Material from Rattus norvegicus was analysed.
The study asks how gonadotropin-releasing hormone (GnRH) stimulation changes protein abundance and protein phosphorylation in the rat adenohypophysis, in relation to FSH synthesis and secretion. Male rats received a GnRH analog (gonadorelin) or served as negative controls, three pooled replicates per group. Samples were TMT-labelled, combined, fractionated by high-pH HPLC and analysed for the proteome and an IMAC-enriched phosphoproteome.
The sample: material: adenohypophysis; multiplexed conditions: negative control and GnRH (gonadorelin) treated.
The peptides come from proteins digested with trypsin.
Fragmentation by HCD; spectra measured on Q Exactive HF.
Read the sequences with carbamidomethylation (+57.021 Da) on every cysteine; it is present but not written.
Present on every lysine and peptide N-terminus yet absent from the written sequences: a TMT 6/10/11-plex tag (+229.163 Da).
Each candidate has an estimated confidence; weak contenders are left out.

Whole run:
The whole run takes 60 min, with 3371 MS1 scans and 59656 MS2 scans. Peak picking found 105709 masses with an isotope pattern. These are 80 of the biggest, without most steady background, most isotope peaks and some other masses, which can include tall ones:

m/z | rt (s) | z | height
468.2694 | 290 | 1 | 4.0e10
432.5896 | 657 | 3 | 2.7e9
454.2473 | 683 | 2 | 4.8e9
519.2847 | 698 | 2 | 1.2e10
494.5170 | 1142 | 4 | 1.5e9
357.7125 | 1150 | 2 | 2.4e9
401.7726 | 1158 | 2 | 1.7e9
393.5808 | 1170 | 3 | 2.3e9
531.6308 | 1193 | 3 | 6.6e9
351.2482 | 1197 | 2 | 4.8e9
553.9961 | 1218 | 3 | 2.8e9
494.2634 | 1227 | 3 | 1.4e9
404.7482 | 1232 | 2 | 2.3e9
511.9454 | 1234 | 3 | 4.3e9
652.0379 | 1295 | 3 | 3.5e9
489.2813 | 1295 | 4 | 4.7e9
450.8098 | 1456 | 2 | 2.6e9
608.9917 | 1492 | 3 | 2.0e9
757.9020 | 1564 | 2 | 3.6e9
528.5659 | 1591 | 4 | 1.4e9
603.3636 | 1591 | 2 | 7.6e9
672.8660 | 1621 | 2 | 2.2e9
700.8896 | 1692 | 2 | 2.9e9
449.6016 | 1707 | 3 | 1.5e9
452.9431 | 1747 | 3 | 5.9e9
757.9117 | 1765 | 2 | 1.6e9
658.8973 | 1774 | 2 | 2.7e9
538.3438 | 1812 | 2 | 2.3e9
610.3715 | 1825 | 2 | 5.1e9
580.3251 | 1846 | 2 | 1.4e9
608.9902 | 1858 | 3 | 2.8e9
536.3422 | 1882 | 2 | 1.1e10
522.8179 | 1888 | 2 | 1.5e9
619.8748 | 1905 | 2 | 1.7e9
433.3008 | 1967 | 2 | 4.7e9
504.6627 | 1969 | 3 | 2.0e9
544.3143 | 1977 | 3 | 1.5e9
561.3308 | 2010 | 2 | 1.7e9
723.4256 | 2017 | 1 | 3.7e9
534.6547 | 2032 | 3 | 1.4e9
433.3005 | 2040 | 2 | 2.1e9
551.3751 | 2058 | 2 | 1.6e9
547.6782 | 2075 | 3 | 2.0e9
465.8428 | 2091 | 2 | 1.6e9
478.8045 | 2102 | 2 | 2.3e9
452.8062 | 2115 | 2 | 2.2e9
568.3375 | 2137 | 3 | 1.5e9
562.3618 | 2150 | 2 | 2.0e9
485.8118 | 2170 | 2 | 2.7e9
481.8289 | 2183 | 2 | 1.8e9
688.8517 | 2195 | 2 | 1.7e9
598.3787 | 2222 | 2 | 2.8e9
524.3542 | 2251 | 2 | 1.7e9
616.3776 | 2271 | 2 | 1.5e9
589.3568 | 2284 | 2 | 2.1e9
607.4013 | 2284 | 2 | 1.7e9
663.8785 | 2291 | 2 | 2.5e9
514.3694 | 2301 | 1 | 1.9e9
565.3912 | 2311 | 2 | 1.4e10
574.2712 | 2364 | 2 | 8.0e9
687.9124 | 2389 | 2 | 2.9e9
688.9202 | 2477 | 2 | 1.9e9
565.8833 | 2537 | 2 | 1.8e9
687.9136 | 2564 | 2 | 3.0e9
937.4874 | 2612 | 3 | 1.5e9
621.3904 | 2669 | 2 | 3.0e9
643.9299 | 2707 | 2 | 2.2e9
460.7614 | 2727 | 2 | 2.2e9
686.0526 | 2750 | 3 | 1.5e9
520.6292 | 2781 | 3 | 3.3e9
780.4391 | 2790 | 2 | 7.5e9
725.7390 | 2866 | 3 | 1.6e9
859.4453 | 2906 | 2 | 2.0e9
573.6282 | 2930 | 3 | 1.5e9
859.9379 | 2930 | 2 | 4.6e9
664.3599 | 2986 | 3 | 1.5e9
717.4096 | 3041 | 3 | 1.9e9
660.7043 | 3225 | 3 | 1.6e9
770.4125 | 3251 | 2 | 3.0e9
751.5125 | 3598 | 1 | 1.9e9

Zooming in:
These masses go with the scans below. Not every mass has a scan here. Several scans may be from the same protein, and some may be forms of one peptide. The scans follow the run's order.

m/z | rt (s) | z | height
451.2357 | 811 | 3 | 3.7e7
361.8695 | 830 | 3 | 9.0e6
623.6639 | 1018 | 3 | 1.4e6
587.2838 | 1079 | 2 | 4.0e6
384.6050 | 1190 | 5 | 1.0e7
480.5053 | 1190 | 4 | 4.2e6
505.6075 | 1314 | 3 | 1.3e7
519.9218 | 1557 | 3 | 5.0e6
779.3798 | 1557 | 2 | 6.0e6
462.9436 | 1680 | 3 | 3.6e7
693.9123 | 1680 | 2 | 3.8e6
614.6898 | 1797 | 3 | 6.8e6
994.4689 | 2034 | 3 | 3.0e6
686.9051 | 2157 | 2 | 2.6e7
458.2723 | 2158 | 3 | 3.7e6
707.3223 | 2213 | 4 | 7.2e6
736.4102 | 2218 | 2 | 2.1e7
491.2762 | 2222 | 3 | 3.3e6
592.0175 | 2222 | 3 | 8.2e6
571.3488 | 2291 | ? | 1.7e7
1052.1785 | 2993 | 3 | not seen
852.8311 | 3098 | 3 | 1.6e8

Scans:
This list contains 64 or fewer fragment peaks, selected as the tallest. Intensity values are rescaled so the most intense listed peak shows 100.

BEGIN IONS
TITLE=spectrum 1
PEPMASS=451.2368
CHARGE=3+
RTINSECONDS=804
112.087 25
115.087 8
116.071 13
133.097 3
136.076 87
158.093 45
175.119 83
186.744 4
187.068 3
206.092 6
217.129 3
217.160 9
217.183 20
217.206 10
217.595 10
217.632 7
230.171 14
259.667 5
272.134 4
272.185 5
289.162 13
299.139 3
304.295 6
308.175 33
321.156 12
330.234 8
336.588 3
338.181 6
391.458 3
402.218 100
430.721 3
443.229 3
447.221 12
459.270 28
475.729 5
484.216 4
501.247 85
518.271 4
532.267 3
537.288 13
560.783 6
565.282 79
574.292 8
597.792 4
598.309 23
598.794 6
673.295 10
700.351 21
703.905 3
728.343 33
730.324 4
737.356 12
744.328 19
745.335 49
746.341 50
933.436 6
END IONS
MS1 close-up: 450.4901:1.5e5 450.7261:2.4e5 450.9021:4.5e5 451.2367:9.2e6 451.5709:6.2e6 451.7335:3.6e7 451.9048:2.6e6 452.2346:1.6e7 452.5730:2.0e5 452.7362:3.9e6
Best match: GRGDYDGIGGR
Confidence in the match: 0.99
Source protein: RNA helicase (Ddx3x, D4ADE8)
Peak annotations: [(112.09, "immonium R-17"), (136.08, "immonium Y"), (158.09, "y1-17"), (175.12, "y1"), (230.17, "whole tag"), (272.13, "y3-17"), (289.16, "y3"), (308.18, "b4^2"), (447.22, "b6^2"), (459.27, "y5"), (475.73, "b7^2"), (532.27, "b8^2"), (560.78, "b9^2"), (574.29, "y6"), (598.31, "b4-17"), (737.36, "y7"), (933.44, "b7-17")]

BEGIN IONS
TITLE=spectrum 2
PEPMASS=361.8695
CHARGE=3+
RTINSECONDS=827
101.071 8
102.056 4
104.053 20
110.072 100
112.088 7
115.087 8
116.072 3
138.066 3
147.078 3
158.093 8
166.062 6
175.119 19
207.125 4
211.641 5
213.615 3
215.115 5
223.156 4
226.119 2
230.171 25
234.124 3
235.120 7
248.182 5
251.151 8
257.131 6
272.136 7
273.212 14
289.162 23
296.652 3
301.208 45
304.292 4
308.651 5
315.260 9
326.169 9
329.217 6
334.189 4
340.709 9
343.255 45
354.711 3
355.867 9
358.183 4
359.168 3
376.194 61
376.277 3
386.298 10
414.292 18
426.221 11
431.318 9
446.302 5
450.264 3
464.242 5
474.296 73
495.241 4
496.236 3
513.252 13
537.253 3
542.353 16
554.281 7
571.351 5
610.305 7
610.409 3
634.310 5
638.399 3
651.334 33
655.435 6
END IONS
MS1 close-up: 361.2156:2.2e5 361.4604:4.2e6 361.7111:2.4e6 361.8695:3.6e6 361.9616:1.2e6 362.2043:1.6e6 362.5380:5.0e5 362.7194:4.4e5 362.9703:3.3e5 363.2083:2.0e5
Best match: IMPHSGGR
Confidence in the match: 0.99
Source protein: Poly [ADP-ribose] polymerase (Parp3, A0A8I5ZLL0)
Peak annotations: [(104.05, "immonium M"), (110.07, "immonium H"), (112.09, "immonium R-17"), (158.09, "y1-17"), (175.12, "y1"), (207.13, "int PH-28"), (215.12, "y2-17"), (230.17, "whole tag"), (235.12, "int PH"), (257.13, "y5^2"), (272.14, "y3-17"), (289.16, "y3"), (296.65, "y6-18^2"), (315.26, "a1"), (343.26, "b1"), (354.71, "b4^2"), (355.87, "p-18^3"), (358.18, "y4-18"), (359.17, "y4-17"), (376.19, "y4"), (446.30, "a2"), (474.30, "b2"), (495.24, "y5-18"), (513.25, "y5"), (571.35, "b3"), (610.31, "y6")]
Likely also present: ALQLHPQHNR, charge 4, m/z 361.46; its peaks: b2 414.29, y3 426.22, b3 542.35, y4 554.28, y5 651.33, b4 655.44

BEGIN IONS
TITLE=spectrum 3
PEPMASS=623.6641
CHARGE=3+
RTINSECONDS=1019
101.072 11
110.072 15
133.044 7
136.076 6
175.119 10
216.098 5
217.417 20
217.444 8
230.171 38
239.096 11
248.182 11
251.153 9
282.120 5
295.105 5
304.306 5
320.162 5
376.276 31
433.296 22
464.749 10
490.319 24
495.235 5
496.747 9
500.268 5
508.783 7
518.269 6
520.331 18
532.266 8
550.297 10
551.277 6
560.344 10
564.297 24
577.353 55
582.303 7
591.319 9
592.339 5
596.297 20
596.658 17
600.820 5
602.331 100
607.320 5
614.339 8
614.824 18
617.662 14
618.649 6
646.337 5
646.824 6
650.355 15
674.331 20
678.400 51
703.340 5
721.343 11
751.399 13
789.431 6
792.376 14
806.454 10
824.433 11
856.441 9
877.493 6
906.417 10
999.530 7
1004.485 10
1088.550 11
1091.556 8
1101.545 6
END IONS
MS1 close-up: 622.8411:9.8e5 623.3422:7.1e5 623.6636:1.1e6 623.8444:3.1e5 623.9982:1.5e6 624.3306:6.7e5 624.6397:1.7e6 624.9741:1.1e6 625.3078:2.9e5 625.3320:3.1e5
Best match: RDLM(ox)ACAQTGSGK
Confidence in the match: 0.99
Source protein: RNA helicase (Ddx3x, D4ADE8)
Peak annotations: [(101.07, "immonium Q"), (133.04, "immonium C(cam)"), (230.17, "whole tag"), (251.15, "b2^2"), (376.28, "y1"), (433.30, "y2"), (496.75, "b6^2"), (520.33, "y3"), (532.27, "b7^2"), (577.35, "y4"), (596.30, "b8^2"), (602.33, "p-64^3"), (617.66, "p-18^3"), (646.82, "b9^2"), (678.40, "y5"), (789.43, "y6-17"), (806.45, "y6"), (877.49, "y7"), (999.53, "b7-64")]

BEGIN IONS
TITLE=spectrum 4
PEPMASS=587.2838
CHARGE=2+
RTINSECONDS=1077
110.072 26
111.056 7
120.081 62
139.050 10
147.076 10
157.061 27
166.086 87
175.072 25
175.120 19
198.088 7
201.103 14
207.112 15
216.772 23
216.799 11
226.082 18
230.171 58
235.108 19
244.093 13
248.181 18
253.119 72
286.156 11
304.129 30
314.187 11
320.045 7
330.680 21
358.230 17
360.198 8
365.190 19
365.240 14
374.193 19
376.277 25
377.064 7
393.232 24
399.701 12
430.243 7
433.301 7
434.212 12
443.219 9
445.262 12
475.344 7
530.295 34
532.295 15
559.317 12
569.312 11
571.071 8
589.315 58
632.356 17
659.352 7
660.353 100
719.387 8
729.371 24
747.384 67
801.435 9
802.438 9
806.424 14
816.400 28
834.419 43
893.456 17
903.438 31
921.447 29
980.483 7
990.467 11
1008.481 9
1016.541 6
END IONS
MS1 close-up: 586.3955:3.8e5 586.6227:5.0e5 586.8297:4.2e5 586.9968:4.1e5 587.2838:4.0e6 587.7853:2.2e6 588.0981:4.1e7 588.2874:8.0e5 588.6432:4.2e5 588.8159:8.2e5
Best match: QSSGASSSSF
Confidence in the match: 0.99
Source protein: RNA helicase (Ddx3x, D4ADE8)
Peak annotations: [(120.08, "immonium F"), (147.08, "int SS-28"), (157.06, "int SS-18"), (166.09, "y1"), (175.07, "int SS"), (230.17, "whole tag"), (235.11, "y2-18"), (253.12, "y2"), (358.23, "b1"), (445.26, "b2"), (532.30, "b3"), (589.32, "b4"), (632.36, "a5"), (660.35, "b5"), (719.39, "a6"), (729.37, "b6-18"), (747.38, "b6"), (806.42, "a7"), (816.40, "b7-18"), (834.42, "b7"), (893.46, "a8"), (903.44, "b8-18"), (921.45, "b8"), (980.48, "a9"), (990.47, "b9-18"), (1008.48, "b9")]

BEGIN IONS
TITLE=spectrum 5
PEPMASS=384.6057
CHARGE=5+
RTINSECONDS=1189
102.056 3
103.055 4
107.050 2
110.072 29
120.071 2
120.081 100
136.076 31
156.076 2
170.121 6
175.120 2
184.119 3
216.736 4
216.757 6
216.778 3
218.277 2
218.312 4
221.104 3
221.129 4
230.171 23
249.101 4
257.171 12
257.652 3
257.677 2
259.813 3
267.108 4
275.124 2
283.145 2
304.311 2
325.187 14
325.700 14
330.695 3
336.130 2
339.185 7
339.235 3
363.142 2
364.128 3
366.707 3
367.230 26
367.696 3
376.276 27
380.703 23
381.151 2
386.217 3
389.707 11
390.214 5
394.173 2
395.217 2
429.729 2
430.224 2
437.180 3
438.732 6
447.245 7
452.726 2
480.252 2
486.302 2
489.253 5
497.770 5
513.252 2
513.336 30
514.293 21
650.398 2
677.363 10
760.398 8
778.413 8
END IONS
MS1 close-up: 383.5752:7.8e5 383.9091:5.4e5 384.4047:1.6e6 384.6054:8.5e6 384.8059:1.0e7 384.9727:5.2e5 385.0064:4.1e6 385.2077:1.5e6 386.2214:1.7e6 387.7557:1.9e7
Best match: HFYTFTNEHHK
Confidence in the match: 0.99
Source protein: Exosome complex exonuclease RRP44 (Dis3, B2RYL7)
Peak annotations: [(102.06, "immonium E"), (110.07, "immonium H"), (120.08, "immonium F"), (136.08, "immonium Y"), (184.12, "b1^2"), (230.17, "whole tag"), (249.10, "int EH-18"), (257.17, "y2^2"), (257.65, "b2^2"), (267.11, "int EH"), (275.12, "int HH"), (325.70, "y3^2"), (339.19, "b3^2"), (339.24, "a1"), (363.14, "int NEH-18"), (367.23, "b1"), (376.28, "y1"), (380.70, "b4-18^2"), (381.15, "int NEH"), (389.71, "b4^2"), (438.73, "y5-17^2"), (447.25, "y5^2"), (486.30, "a2"), (489.25, "y6-17^2"), (497.77, "y6^2"), (513.34, "y2"), (514.29, "b2"), (650.40, "y3"), (677.36, "b3"), (760.40, "b4-18"), (778.41, "b4")]

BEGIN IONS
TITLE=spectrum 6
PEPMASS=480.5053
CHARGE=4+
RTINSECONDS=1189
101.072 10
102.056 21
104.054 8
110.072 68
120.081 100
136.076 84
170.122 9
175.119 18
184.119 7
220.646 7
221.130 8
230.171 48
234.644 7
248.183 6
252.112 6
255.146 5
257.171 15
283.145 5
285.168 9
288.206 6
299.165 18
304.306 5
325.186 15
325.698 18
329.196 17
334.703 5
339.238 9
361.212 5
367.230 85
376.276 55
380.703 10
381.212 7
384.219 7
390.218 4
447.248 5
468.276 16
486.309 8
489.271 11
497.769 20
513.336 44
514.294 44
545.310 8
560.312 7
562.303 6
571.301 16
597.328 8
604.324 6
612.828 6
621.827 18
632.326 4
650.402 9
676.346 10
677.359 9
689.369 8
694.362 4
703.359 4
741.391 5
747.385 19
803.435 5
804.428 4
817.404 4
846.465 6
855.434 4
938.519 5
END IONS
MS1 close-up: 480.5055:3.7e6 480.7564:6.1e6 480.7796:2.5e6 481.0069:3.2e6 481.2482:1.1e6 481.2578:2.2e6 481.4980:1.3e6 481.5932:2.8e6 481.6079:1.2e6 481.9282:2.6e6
The same neutral mass as scan 5, at another charge and at about the same time. Shared peaks include scan 5's b3, y1, y2, y2^2, y3, y3^2, y5^2 and y6^2.
Best match: HFYTFTNEHHK
Confidence in the match: 0.99
Source protein: Exosome complex exonuclease RRP44 (Dis3, B2RYL7)
Peak annotations: [(102.06, "immonium E"), (110.07, "immonium H"), (120.08, "immonium F"), (136.08, "immonium Y"), (184.12, "b1^2"), (230.17, "whole tag"), (257.17, "y2^2"), (325.70, "y3^2"), (339.24, "a1"), (367.23, "b1"), (376.28, "y1"), (380.70, "b4-18^2"), (381.21, "y4-18^2"), (390.22, "y4^2"), (447.25, "y5^2"), (486.31, "a2"), (497.77, "y6^2"), (513.34, "y2"), (514.29, "b2"), (562.30, "y7-18^2"), (571.30, "y7^2"), (612.83, "y8-18^2"), (621.83, "y8^2"), (650.40, "y3"), (677.36, "b3"), (703.36, "y9^2")]

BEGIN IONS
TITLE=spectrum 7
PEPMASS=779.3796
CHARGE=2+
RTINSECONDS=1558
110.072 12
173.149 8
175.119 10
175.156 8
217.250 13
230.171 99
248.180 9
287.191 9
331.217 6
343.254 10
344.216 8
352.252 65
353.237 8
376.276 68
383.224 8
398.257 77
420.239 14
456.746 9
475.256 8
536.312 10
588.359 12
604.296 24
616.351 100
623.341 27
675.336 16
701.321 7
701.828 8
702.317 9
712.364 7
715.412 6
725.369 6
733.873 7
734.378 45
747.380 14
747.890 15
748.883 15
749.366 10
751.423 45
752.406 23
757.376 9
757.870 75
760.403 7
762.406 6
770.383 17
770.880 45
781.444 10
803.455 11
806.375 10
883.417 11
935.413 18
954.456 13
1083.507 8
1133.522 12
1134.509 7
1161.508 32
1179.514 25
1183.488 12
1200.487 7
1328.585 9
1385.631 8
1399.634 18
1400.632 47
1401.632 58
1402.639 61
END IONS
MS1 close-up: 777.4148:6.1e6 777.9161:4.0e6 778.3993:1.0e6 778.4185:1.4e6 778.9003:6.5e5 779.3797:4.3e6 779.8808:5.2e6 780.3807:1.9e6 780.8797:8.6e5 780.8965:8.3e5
Best match: GGMEAMESCK
Confidence in the match: 0.99
Source protein: U6 small nuclear RNA (adenine-(43)-N(6))-methyltransferase (Mettl16, D3Z9M1)
Peak annotations: [(230.17, "whole tag"), (287.19, "b1"), (344.22, "b2"), (376.28, "y1"), (475.26, "b3"), (536.31, "y2"), (604.30, "b4"), (623.34, "y3"), (675.34, "b5"), (734.38, "y4-18"), (770.38, "p-18^2"), (806.38, "b6"), (883.42, "y5"), (935.41, "b7"), (954.46, "y6"), (1083.51, "y7")]

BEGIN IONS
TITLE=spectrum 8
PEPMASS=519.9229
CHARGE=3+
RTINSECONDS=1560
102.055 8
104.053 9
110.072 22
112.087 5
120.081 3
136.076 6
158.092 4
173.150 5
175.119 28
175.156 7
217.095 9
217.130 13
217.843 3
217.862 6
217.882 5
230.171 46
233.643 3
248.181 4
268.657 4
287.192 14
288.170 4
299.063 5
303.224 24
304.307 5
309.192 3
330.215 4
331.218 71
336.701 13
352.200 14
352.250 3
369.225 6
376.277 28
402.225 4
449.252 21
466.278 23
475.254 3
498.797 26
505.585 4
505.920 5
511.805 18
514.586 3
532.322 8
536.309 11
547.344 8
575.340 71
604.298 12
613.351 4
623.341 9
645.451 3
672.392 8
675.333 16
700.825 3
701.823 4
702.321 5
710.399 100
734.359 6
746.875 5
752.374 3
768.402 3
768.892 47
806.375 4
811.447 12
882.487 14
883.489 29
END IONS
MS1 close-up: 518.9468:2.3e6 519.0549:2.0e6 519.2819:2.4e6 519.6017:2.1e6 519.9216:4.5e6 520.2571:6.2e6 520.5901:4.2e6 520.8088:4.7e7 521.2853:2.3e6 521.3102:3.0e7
The same neutral mass as scan 7, at another charge and at about the same time. The peaks in common include that scan's b1, b3, b4, b5, b6, y1, y2 and y3.
Best match: GGMEAMESCK
Confidence in the match: 0.90
Source protein: U6 small nuclear RNA (adenine-(43)-N(6))-methyltransferase (Mettl16, D3Z9M1)
Peak annotations: [(102.06, "immonium E"), (104.05, "immonium M"), (230.17, "whole tag"), (268.66, "y2^2"), (287.19, "b1"), (376.28, "y1"), (475.25, "b3"), (536.31, "y2"), (604.30, "b4"), (623.34, "y3"), (675.33, "b5"), (752.37, "y4"), (806.38, "b6")]

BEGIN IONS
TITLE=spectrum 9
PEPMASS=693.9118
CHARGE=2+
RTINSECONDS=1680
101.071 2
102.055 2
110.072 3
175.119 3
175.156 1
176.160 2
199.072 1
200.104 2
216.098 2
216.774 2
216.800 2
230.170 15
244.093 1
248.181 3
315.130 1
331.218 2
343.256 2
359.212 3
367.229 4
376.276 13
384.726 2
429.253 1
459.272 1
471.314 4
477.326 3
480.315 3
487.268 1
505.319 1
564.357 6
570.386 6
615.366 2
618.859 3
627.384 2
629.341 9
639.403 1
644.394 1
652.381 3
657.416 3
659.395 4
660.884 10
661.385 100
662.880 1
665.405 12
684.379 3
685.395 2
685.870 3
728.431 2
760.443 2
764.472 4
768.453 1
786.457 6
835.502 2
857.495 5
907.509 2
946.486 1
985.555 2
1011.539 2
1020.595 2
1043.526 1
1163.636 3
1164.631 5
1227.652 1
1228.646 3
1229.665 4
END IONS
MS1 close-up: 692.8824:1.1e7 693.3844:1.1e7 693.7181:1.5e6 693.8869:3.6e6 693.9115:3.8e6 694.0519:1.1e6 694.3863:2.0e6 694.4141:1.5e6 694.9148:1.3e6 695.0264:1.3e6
Best match: HLFTPADK
Confidence in the match: 0.90
Source protein: Exosome complex exonuclease RRP44 (Dis3, B2RYL7)
Peak annotations: [(110.07, "immonium H"), (230.17, "whole tag"), (367.23, "b1"), (376.28, "y1"), (480.32, "b2"), (627.38, "b3"), (659.40, "y4"), (685.40, "p-17^2"), (728.43, "b4"), (760.44, "y5"), (907.51, "y6"), (1011.54, "b7"), (1020.60, "y7")]

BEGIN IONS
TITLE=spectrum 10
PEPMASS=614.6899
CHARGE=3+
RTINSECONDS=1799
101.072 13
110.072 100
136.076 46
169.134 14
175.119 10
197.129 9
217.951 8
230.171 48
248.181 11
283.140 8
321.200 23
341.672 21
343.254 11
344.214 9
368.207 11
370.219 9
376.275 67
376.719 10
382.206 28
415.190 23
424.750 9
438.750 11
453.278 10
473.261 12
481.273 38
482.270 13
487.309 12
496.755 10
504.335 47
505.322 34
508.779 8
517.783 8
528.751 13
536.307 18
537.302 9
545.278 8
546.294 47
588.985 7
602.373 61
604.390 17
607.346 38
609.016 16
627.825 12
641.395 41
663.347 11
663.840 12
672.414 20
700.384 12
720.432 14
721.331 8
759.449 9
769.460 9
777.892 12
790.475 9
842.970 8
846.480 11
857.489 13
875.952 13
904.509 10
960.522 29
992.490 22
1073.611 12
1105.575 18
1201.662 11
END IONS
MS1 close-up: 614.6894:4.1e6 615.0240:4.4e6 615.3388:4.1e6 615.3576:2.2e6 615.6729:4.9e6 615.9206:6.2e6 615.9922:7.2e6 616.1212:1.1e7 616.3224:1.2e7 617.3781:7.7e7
Best match: ITLDSSNLQHQK
Confidence in the match: 0.99
Source protein: Exosome complex exonuclease RRP44 (Dis3, B2RYL7)
Peak annotations: [(101.07, "immonium Q"), (110.07, "immonium H"), (230.17, "whole tag"), (321.20, "y3^2"), (343.25, "b1"), (376.28, "y1"), (376.72, "y4-17^2"), (487.31, "y2-17"), (504.34, "y2"), (609.02, "p-17^3"), (641.40, "y3"), (672.41, "b4"), (759.45, "b5"), (769.46, "y4"), (846.48, "b6"), (960.52, "b7"), (1073.61, "b8"), (1201.66, "b9")]

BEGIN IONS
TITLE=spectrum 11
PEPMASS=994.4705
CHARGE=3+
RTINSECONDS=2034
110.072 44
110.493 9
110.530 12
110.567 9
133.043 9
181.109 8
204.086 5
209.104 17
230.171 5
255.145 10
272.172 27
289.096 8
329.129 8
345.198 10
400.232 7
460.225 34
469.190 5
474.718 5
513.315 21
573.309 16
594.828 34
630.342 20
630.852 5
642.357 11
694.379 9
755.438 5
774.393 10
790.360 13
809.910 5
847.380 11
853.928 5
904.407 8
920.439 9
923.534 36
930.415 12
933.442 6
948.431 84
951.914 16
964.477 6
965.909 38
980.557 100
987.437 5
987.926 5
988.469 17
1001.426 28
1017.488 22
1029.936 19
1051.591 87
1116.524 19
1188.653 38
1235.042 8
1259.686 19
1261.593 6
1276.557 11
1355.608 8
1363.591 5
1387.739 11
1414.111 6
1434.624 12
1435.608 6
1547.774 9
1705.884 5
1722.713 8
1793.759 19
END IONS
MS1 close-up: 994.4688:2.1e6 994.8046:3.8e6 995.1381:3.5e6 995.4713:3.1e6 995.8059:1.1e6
Best match: DDIGCGTPACSACGAAHAGPALELQPR
Confidence in the match: 0.99
Source protein: Exosome complex exonuclease RRP44 (Dis3, B2RYL7)
Peak annotations: [(110.07, "immonium H"), (133.04, "immonium C(cam)"), (181.11, "int AH-28"), (209.10, "int AH"), (230.17, "whole tag"), (255.15, "y2-17"), (272.17, "y2"), (289.10, "int ACG"), (329.13, "int PAC"), (345.20, "b1"), (400.23, "y3"), (460.23, "b2"), (513.32, "y4"), (573.31, "b3"), (594.83, "y11^2"), (630.34, "y12^2"), (642.36, "y5"), (694.38, "y14^2"), (755.44, "y6"), (774.39, "y15^2"), (790.36, "b5"), (809.91, "y16^2"), (847.38, "b6"), (920.44, "a7"), (923.53, "y8"), (930.42, "b7-18"), (933.44, "y18^2"), (948.43, "b7"), (965.91, "b17^2"), (980.56, "y9"), (988.47, "p-18^3"), (1001.43, "b18^2"), (1017.49, "y20^2"), (1029.94, "b19^2"), (1051.59, "y10"), (1116.52, "b9"), (1188.65, "y11"), (1235.04, "b23^2"), (1259.69, "y12"), (1261.59, "y25^2"), (1276.56, "b10"), (1355.61, "b25^2"), (1363.59, "b11"), (1387.74, "y14"), (1434.62, "b12"), (1547.77, "y15"), (1722.71, "b15"), (1793.76, "b16")]

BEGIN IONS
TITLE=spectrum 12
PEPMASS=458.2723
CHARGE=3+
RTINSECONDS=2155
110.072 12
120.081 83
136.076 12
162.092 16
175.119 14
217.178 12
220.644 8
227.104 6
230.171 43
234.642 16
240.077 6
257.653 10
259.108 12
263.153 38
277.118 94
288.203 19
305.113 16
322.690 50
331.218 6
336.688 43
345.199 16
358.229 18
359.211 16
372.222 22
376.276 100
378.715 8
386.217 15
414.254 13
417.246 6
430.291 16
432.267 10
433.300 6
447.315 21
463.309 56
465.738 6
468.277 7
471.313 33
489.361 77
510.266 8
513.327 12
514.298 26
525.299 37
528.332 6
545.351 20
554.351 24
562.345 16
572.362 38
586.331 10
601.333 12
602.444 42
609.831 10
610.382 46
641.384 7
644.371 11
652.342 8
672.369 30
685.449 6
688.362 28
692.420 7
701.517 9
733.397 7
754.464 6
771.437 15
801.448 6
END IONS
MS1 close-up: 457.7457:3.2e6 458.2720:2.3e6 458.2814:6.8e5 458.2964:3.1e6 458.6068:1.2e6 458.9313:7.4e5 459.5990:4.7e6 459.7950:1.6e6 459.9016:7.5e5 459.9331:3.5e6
Best match: GALTLSSPEIR
Confidence in the match: 0.99
Source protein: Exosome complex exonuclease RRP44 (Dis3, B2RYL7)
Peak annotations: [(175.12, "y1"), (230.17, "whole tag"), (257.65, "y4^2"), (288.20, "y2"), (358.23, "b2"), (417.25, "y3"), (471.31, "b3"), (514.30, "y4"), (554.35, "b4-18"), (572.36, "b4"), (601.33, "y5"), (685.45, "b5"), (688.36, "y6"), (754.46, "b6-18"), (801.45, "y7")]
Likely also present: THGFVILK, charge 3, m/z 458.30; its peaks: y1 376.28, b2 468.28, y2 489.36, b3 525.30, y3 602.44, b4 672.37, y4 701.52, b5 771.44

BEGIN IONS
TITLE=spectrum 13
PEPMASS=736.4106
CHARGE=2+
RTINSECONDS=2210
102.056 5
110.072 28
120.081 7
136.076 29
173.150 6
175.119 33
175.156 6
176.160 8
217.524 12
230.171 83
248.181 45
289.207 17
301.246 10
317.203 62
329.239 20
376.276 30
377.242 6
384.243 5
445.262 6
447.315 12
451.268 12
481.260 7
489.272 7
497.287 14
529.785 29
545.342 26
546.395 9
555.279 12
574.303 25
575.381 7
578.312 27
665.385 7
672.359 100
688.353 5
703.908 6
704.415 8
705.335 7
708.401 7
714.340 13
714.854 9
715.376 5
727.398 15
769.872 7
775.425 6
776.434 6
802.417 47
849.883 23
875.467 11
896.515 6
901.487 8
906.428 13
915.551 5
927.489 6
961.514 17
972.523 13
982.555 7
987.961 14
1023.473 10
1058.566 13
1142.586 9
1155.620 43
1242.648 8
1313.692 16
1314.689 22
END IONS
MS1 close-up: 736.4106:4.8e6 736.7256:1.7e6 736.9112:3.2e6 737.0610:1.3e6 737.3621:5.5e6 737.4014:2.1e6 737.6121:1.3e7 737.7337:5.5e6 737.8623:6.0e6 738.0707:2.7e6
Best match: SPPPGFDSVIAR
Confidence in the match: 0.99
Source protein: Poly [ADP-ribose] polymerase (Parp3, A0A8I5ZLL0)
Peak annotations: [(120.08, "immonium F"), (175.12, "y1"), (230.17, "whole tag"), (289.21, "a1"), (317.20, "b1"), (481.26, "y9^2"), (529.79, "y10^2"), (545.34, "y5"), (578.31, "y11^2"), (665.39, "b5"), (961.51, "y9"), (1058.57, "y10"), (1155.62, "y11")]

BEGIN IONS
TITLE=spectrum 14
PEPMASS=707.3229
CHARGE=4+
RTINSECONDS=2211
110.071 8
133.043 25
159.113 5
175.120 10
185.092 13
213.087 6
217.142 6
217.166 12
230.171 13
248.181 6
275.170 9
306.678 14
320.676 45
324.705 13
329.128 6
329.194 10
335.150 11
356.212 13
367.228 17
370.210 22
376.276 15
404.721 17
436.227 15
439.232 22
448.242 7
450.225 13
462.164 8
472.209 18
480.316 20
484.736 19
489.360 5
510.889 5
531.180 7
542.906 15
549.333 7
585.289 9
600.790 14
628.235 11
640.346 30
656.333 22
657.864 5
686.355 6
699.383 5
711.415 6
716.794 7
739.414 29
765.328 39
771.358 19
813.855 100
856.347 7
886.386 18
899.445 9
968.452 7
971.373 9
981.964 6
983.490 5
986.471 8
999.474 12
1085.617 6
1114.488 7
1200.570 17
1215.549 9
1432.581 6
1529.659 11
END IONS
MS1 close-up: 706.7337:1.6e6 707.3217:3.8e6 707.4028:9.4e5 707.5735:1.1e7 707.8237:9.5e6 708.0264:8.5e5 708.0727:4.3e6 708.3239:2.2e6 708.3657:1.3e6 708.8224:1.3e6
Best match: HLCVCSVDPPGCTDIDDALHCR
Confidence in the match: 0.99
Source protein: Exosome complex exonuclease RRP44 (Dis3, B2RYL7)
Peak annotations: [(110.07, "immonium H"), (133.04, "immonium C(cam)"), (175.12, "y1"), (185.09, "int DP-28"), (213.09, "int DP"), (230.17, "whole tag"), (320.68, "b3^2"), (335.15, "y2"), (367.23, "b1"), (370.21, "b4^2"), (450.23, "b5^2"), (462.16, "int CSVD"), (472.21, "y3"), (480.32, "b2"), (484.74, "b6-18^2"), (542.91, "y14^3"), (585.29, "y4"), (600.79, "b8^2"), (640.35, "b3"), (656.33, "y5"), (711.42, "a4"), (716.79, "y12^2"), (739.41, "b4"), (765.33, "y13^2"), (771.36, "y6"), (813.86, "y14^2"), (886.39, "y7"), (899.45, "b5"), (986.47, "b6"), (999.47, "y8"), (1114.49, "y9"), (1200.57, "b8"), (1215.55, "y10"), (1432.58, "y12"), (1529.66, "y13")]

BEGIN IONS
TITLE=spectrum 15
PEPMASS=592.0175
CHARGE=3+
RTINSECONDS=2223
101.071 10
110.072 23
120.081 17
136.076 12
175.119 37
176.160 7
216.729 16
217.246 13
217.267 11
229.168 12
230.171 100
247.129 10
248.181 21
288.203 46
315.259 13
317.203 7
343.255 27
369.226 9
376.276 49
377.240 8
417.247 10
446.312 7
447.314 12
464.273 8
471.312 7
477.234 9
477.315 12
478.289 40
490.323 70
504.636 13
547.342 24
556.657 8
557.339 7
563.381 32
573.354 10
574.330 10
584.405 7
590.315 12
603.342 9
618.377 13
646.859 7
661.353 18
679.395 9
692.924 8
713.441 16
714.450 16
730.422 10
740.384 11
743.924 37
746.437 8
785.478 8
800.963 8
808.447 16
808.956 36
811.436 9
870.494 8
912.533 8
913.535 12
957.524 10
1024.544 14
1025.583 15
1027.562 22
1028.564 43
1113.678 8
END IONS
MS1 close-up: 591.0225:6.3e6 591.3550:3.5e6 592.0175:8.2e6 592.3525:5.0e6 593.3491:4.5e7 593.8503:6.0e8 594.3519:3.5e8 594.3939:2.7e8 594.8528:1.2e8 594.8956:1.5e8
Best match: CSLAPLKEELR
Confidence in the match: 0.99
Source protein: U6 small nuclear RNA (adenine-(43)-N(6))-methyltransferase (Mettl16, D3Z9M1)
Peak annotations: [(175.12, "y1"), (230.17, "whole tag"), (288.20, "y2"), (417.25, "y3"), (477.23, "b2"), (557.34, "y7^2"), (590.32, "b3"), (661.35, "b4"), (679.40, "b8^2"), (692.92, "y10^2"), (740.38, "b5-18"), (743.92, "b9^2"), (1113.68, "y7")]
Likely also present: QLLEAQLQQNK, charge 3, m/z 591.02; its peaks: y1 376.28, b2 471.31, y3 618.38, b4 713.44, y4 746.44, b6 912.53

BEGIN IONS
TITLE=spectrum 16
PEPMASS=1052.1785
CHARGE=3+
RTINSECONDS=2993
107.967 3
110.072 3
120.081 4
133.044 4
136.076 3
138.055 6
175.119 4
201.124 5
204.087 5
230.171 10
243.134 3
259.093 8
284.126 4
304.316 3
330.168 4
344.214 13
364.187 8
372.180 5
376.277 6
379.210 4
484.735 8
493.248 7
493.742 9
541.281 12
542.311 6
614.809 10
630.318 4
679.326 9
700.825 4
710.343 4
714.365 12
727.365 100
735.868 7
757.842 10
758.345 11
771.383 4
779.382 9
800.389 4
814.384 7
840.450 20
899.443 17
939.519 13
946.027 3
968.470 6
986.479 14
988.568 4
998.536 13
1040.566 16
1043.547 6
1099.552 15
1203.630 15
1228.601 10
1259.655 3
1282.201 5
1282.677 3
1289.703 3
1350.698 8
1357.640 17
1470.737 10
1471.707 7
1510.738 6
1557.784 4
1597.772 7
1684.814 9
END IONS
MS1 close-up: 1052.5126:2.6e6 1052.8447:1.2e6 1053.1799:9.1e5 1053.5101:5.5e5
Best match: NPTGDGQSLEELSSCFYTVIPHNFGR
Confidence in the match: 0.99
Source protein: Poly [ADP-ribose] polymerase (Parp3, A0A8I5ZLL0)
Peak annotations: [(110.07, "immonium H"), (120.08, "immonium F"), (133.04, "immonium C(cam)"), (136.08, "immonium Y"), (175.12, "y1"), (201.12, "int SL"), (230.17, "whole tag"), (243.13, "int LE"), (259.09, "int EE"), (330.17, "int SLE"), (344.21, "b1"), (364.19, "y6^2"), (372.18, "int LEE"), (379.21, "y3"), (493.25, "y4"), (542.31, "b3"), (630.32, "y5"), (710.34, "y6-17"), (714.37, "b5"), (727.37, "y6"), (771.38, "b6"), (840.45, "y7"), (899.44, "b7"), (939.52, "y8"), (968.47, "b8-18"), (986.48, "b8"), (1040.57, "y9"), (1099.55, "b9"), (1203.63, "y10"), (1228.60, "b10"), (1350.70, "y11"), (1357.64, "b11"), (1470.74, "b12"), (1510.74, "y12"), (1557.78, "b13"), (1597.77, "y13"), (1684.81, "y14")]

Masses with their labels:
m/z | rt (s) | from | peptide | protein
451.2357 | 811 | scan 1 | GRGDYDGIGGR | Ddx3x
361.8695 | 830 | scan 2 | IMPHSGGR | Parp3
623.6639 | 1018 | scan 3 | RDLM(ox)ACAQTGSGK | Ddx3x
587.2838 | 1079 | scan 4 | QSSGASSSSF | Ddx3x
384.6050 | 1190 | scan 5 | HFYTFTNEHHK | Dis3
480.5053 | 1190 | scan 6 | HFYTFTNEHHK | Dis3
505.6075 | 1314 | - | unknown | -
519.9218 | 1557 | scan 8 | GGMEAMESCK | Mettl16
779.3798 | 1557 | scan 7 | GGMEAMESCK | Mettl16
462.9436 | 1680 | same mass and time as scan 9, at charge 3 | HLFTPADK | Dis3
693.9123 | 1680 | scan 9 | HLFTPADK | Dis3
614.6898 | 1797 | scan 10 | ITLDSSNLQHQK | Dis3
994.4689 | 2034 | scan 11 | DDIGCGTPACSACGAAHAGPALELQPR | Dis3
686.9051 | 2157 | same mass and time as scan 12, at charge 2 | GALTLSSPEIR | Dis3
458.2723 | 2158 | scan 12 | GALTLSSPEIR | Dis3
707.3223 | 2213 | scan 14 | HLCVCSVDPPGCTDIDDALHCR | Dis3
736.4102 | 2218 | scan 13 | SPPPGFDSVIAR | Parp3
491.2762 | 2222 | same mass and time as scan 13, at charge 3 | SPPPGFDSVIAR | Parp3
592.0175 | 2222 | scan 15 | CSLAPLKEELR | Mettl16
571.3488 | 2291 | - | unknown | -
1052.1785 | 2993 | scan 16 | NPTGDGQSLEELSSCFYTVIPHNFGR | Parp3
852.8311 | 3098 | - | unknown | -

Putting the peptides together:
- Scans 1, 3 and 4: 3 peptides of RNA helicase (Ddx3x, D4ADE8). These scans cover residues 100-110, 218-230 and 604-613 of its 662 residues.
- Scans 2, 13 and 16: 3 peptides of Poly [ADP-ribose] polymerase (Parp3, A0A8I5ZLL0). These scans cover residues 235-260, 394-401 and 454-465 of its 526 residues.
- Scans 5, 6, 9, 10, 11, 12 and 14: 6 peptides of Exosome complex exonuclease RRP44 (Dis3, B2RYL7). These scans cover residues 27-53, 119-129, 370-377, 471-492, 627-637 and 910-921 of its 957 residues.
- Scans 7, 8 and 15: 2 peptides of U6 small nuclear RNA (adenine-(43)-N(6))-methyltransferase (Mettl16, D3Z9M1). These scans cover residues 253-263 and 472-481 of its 553 residues.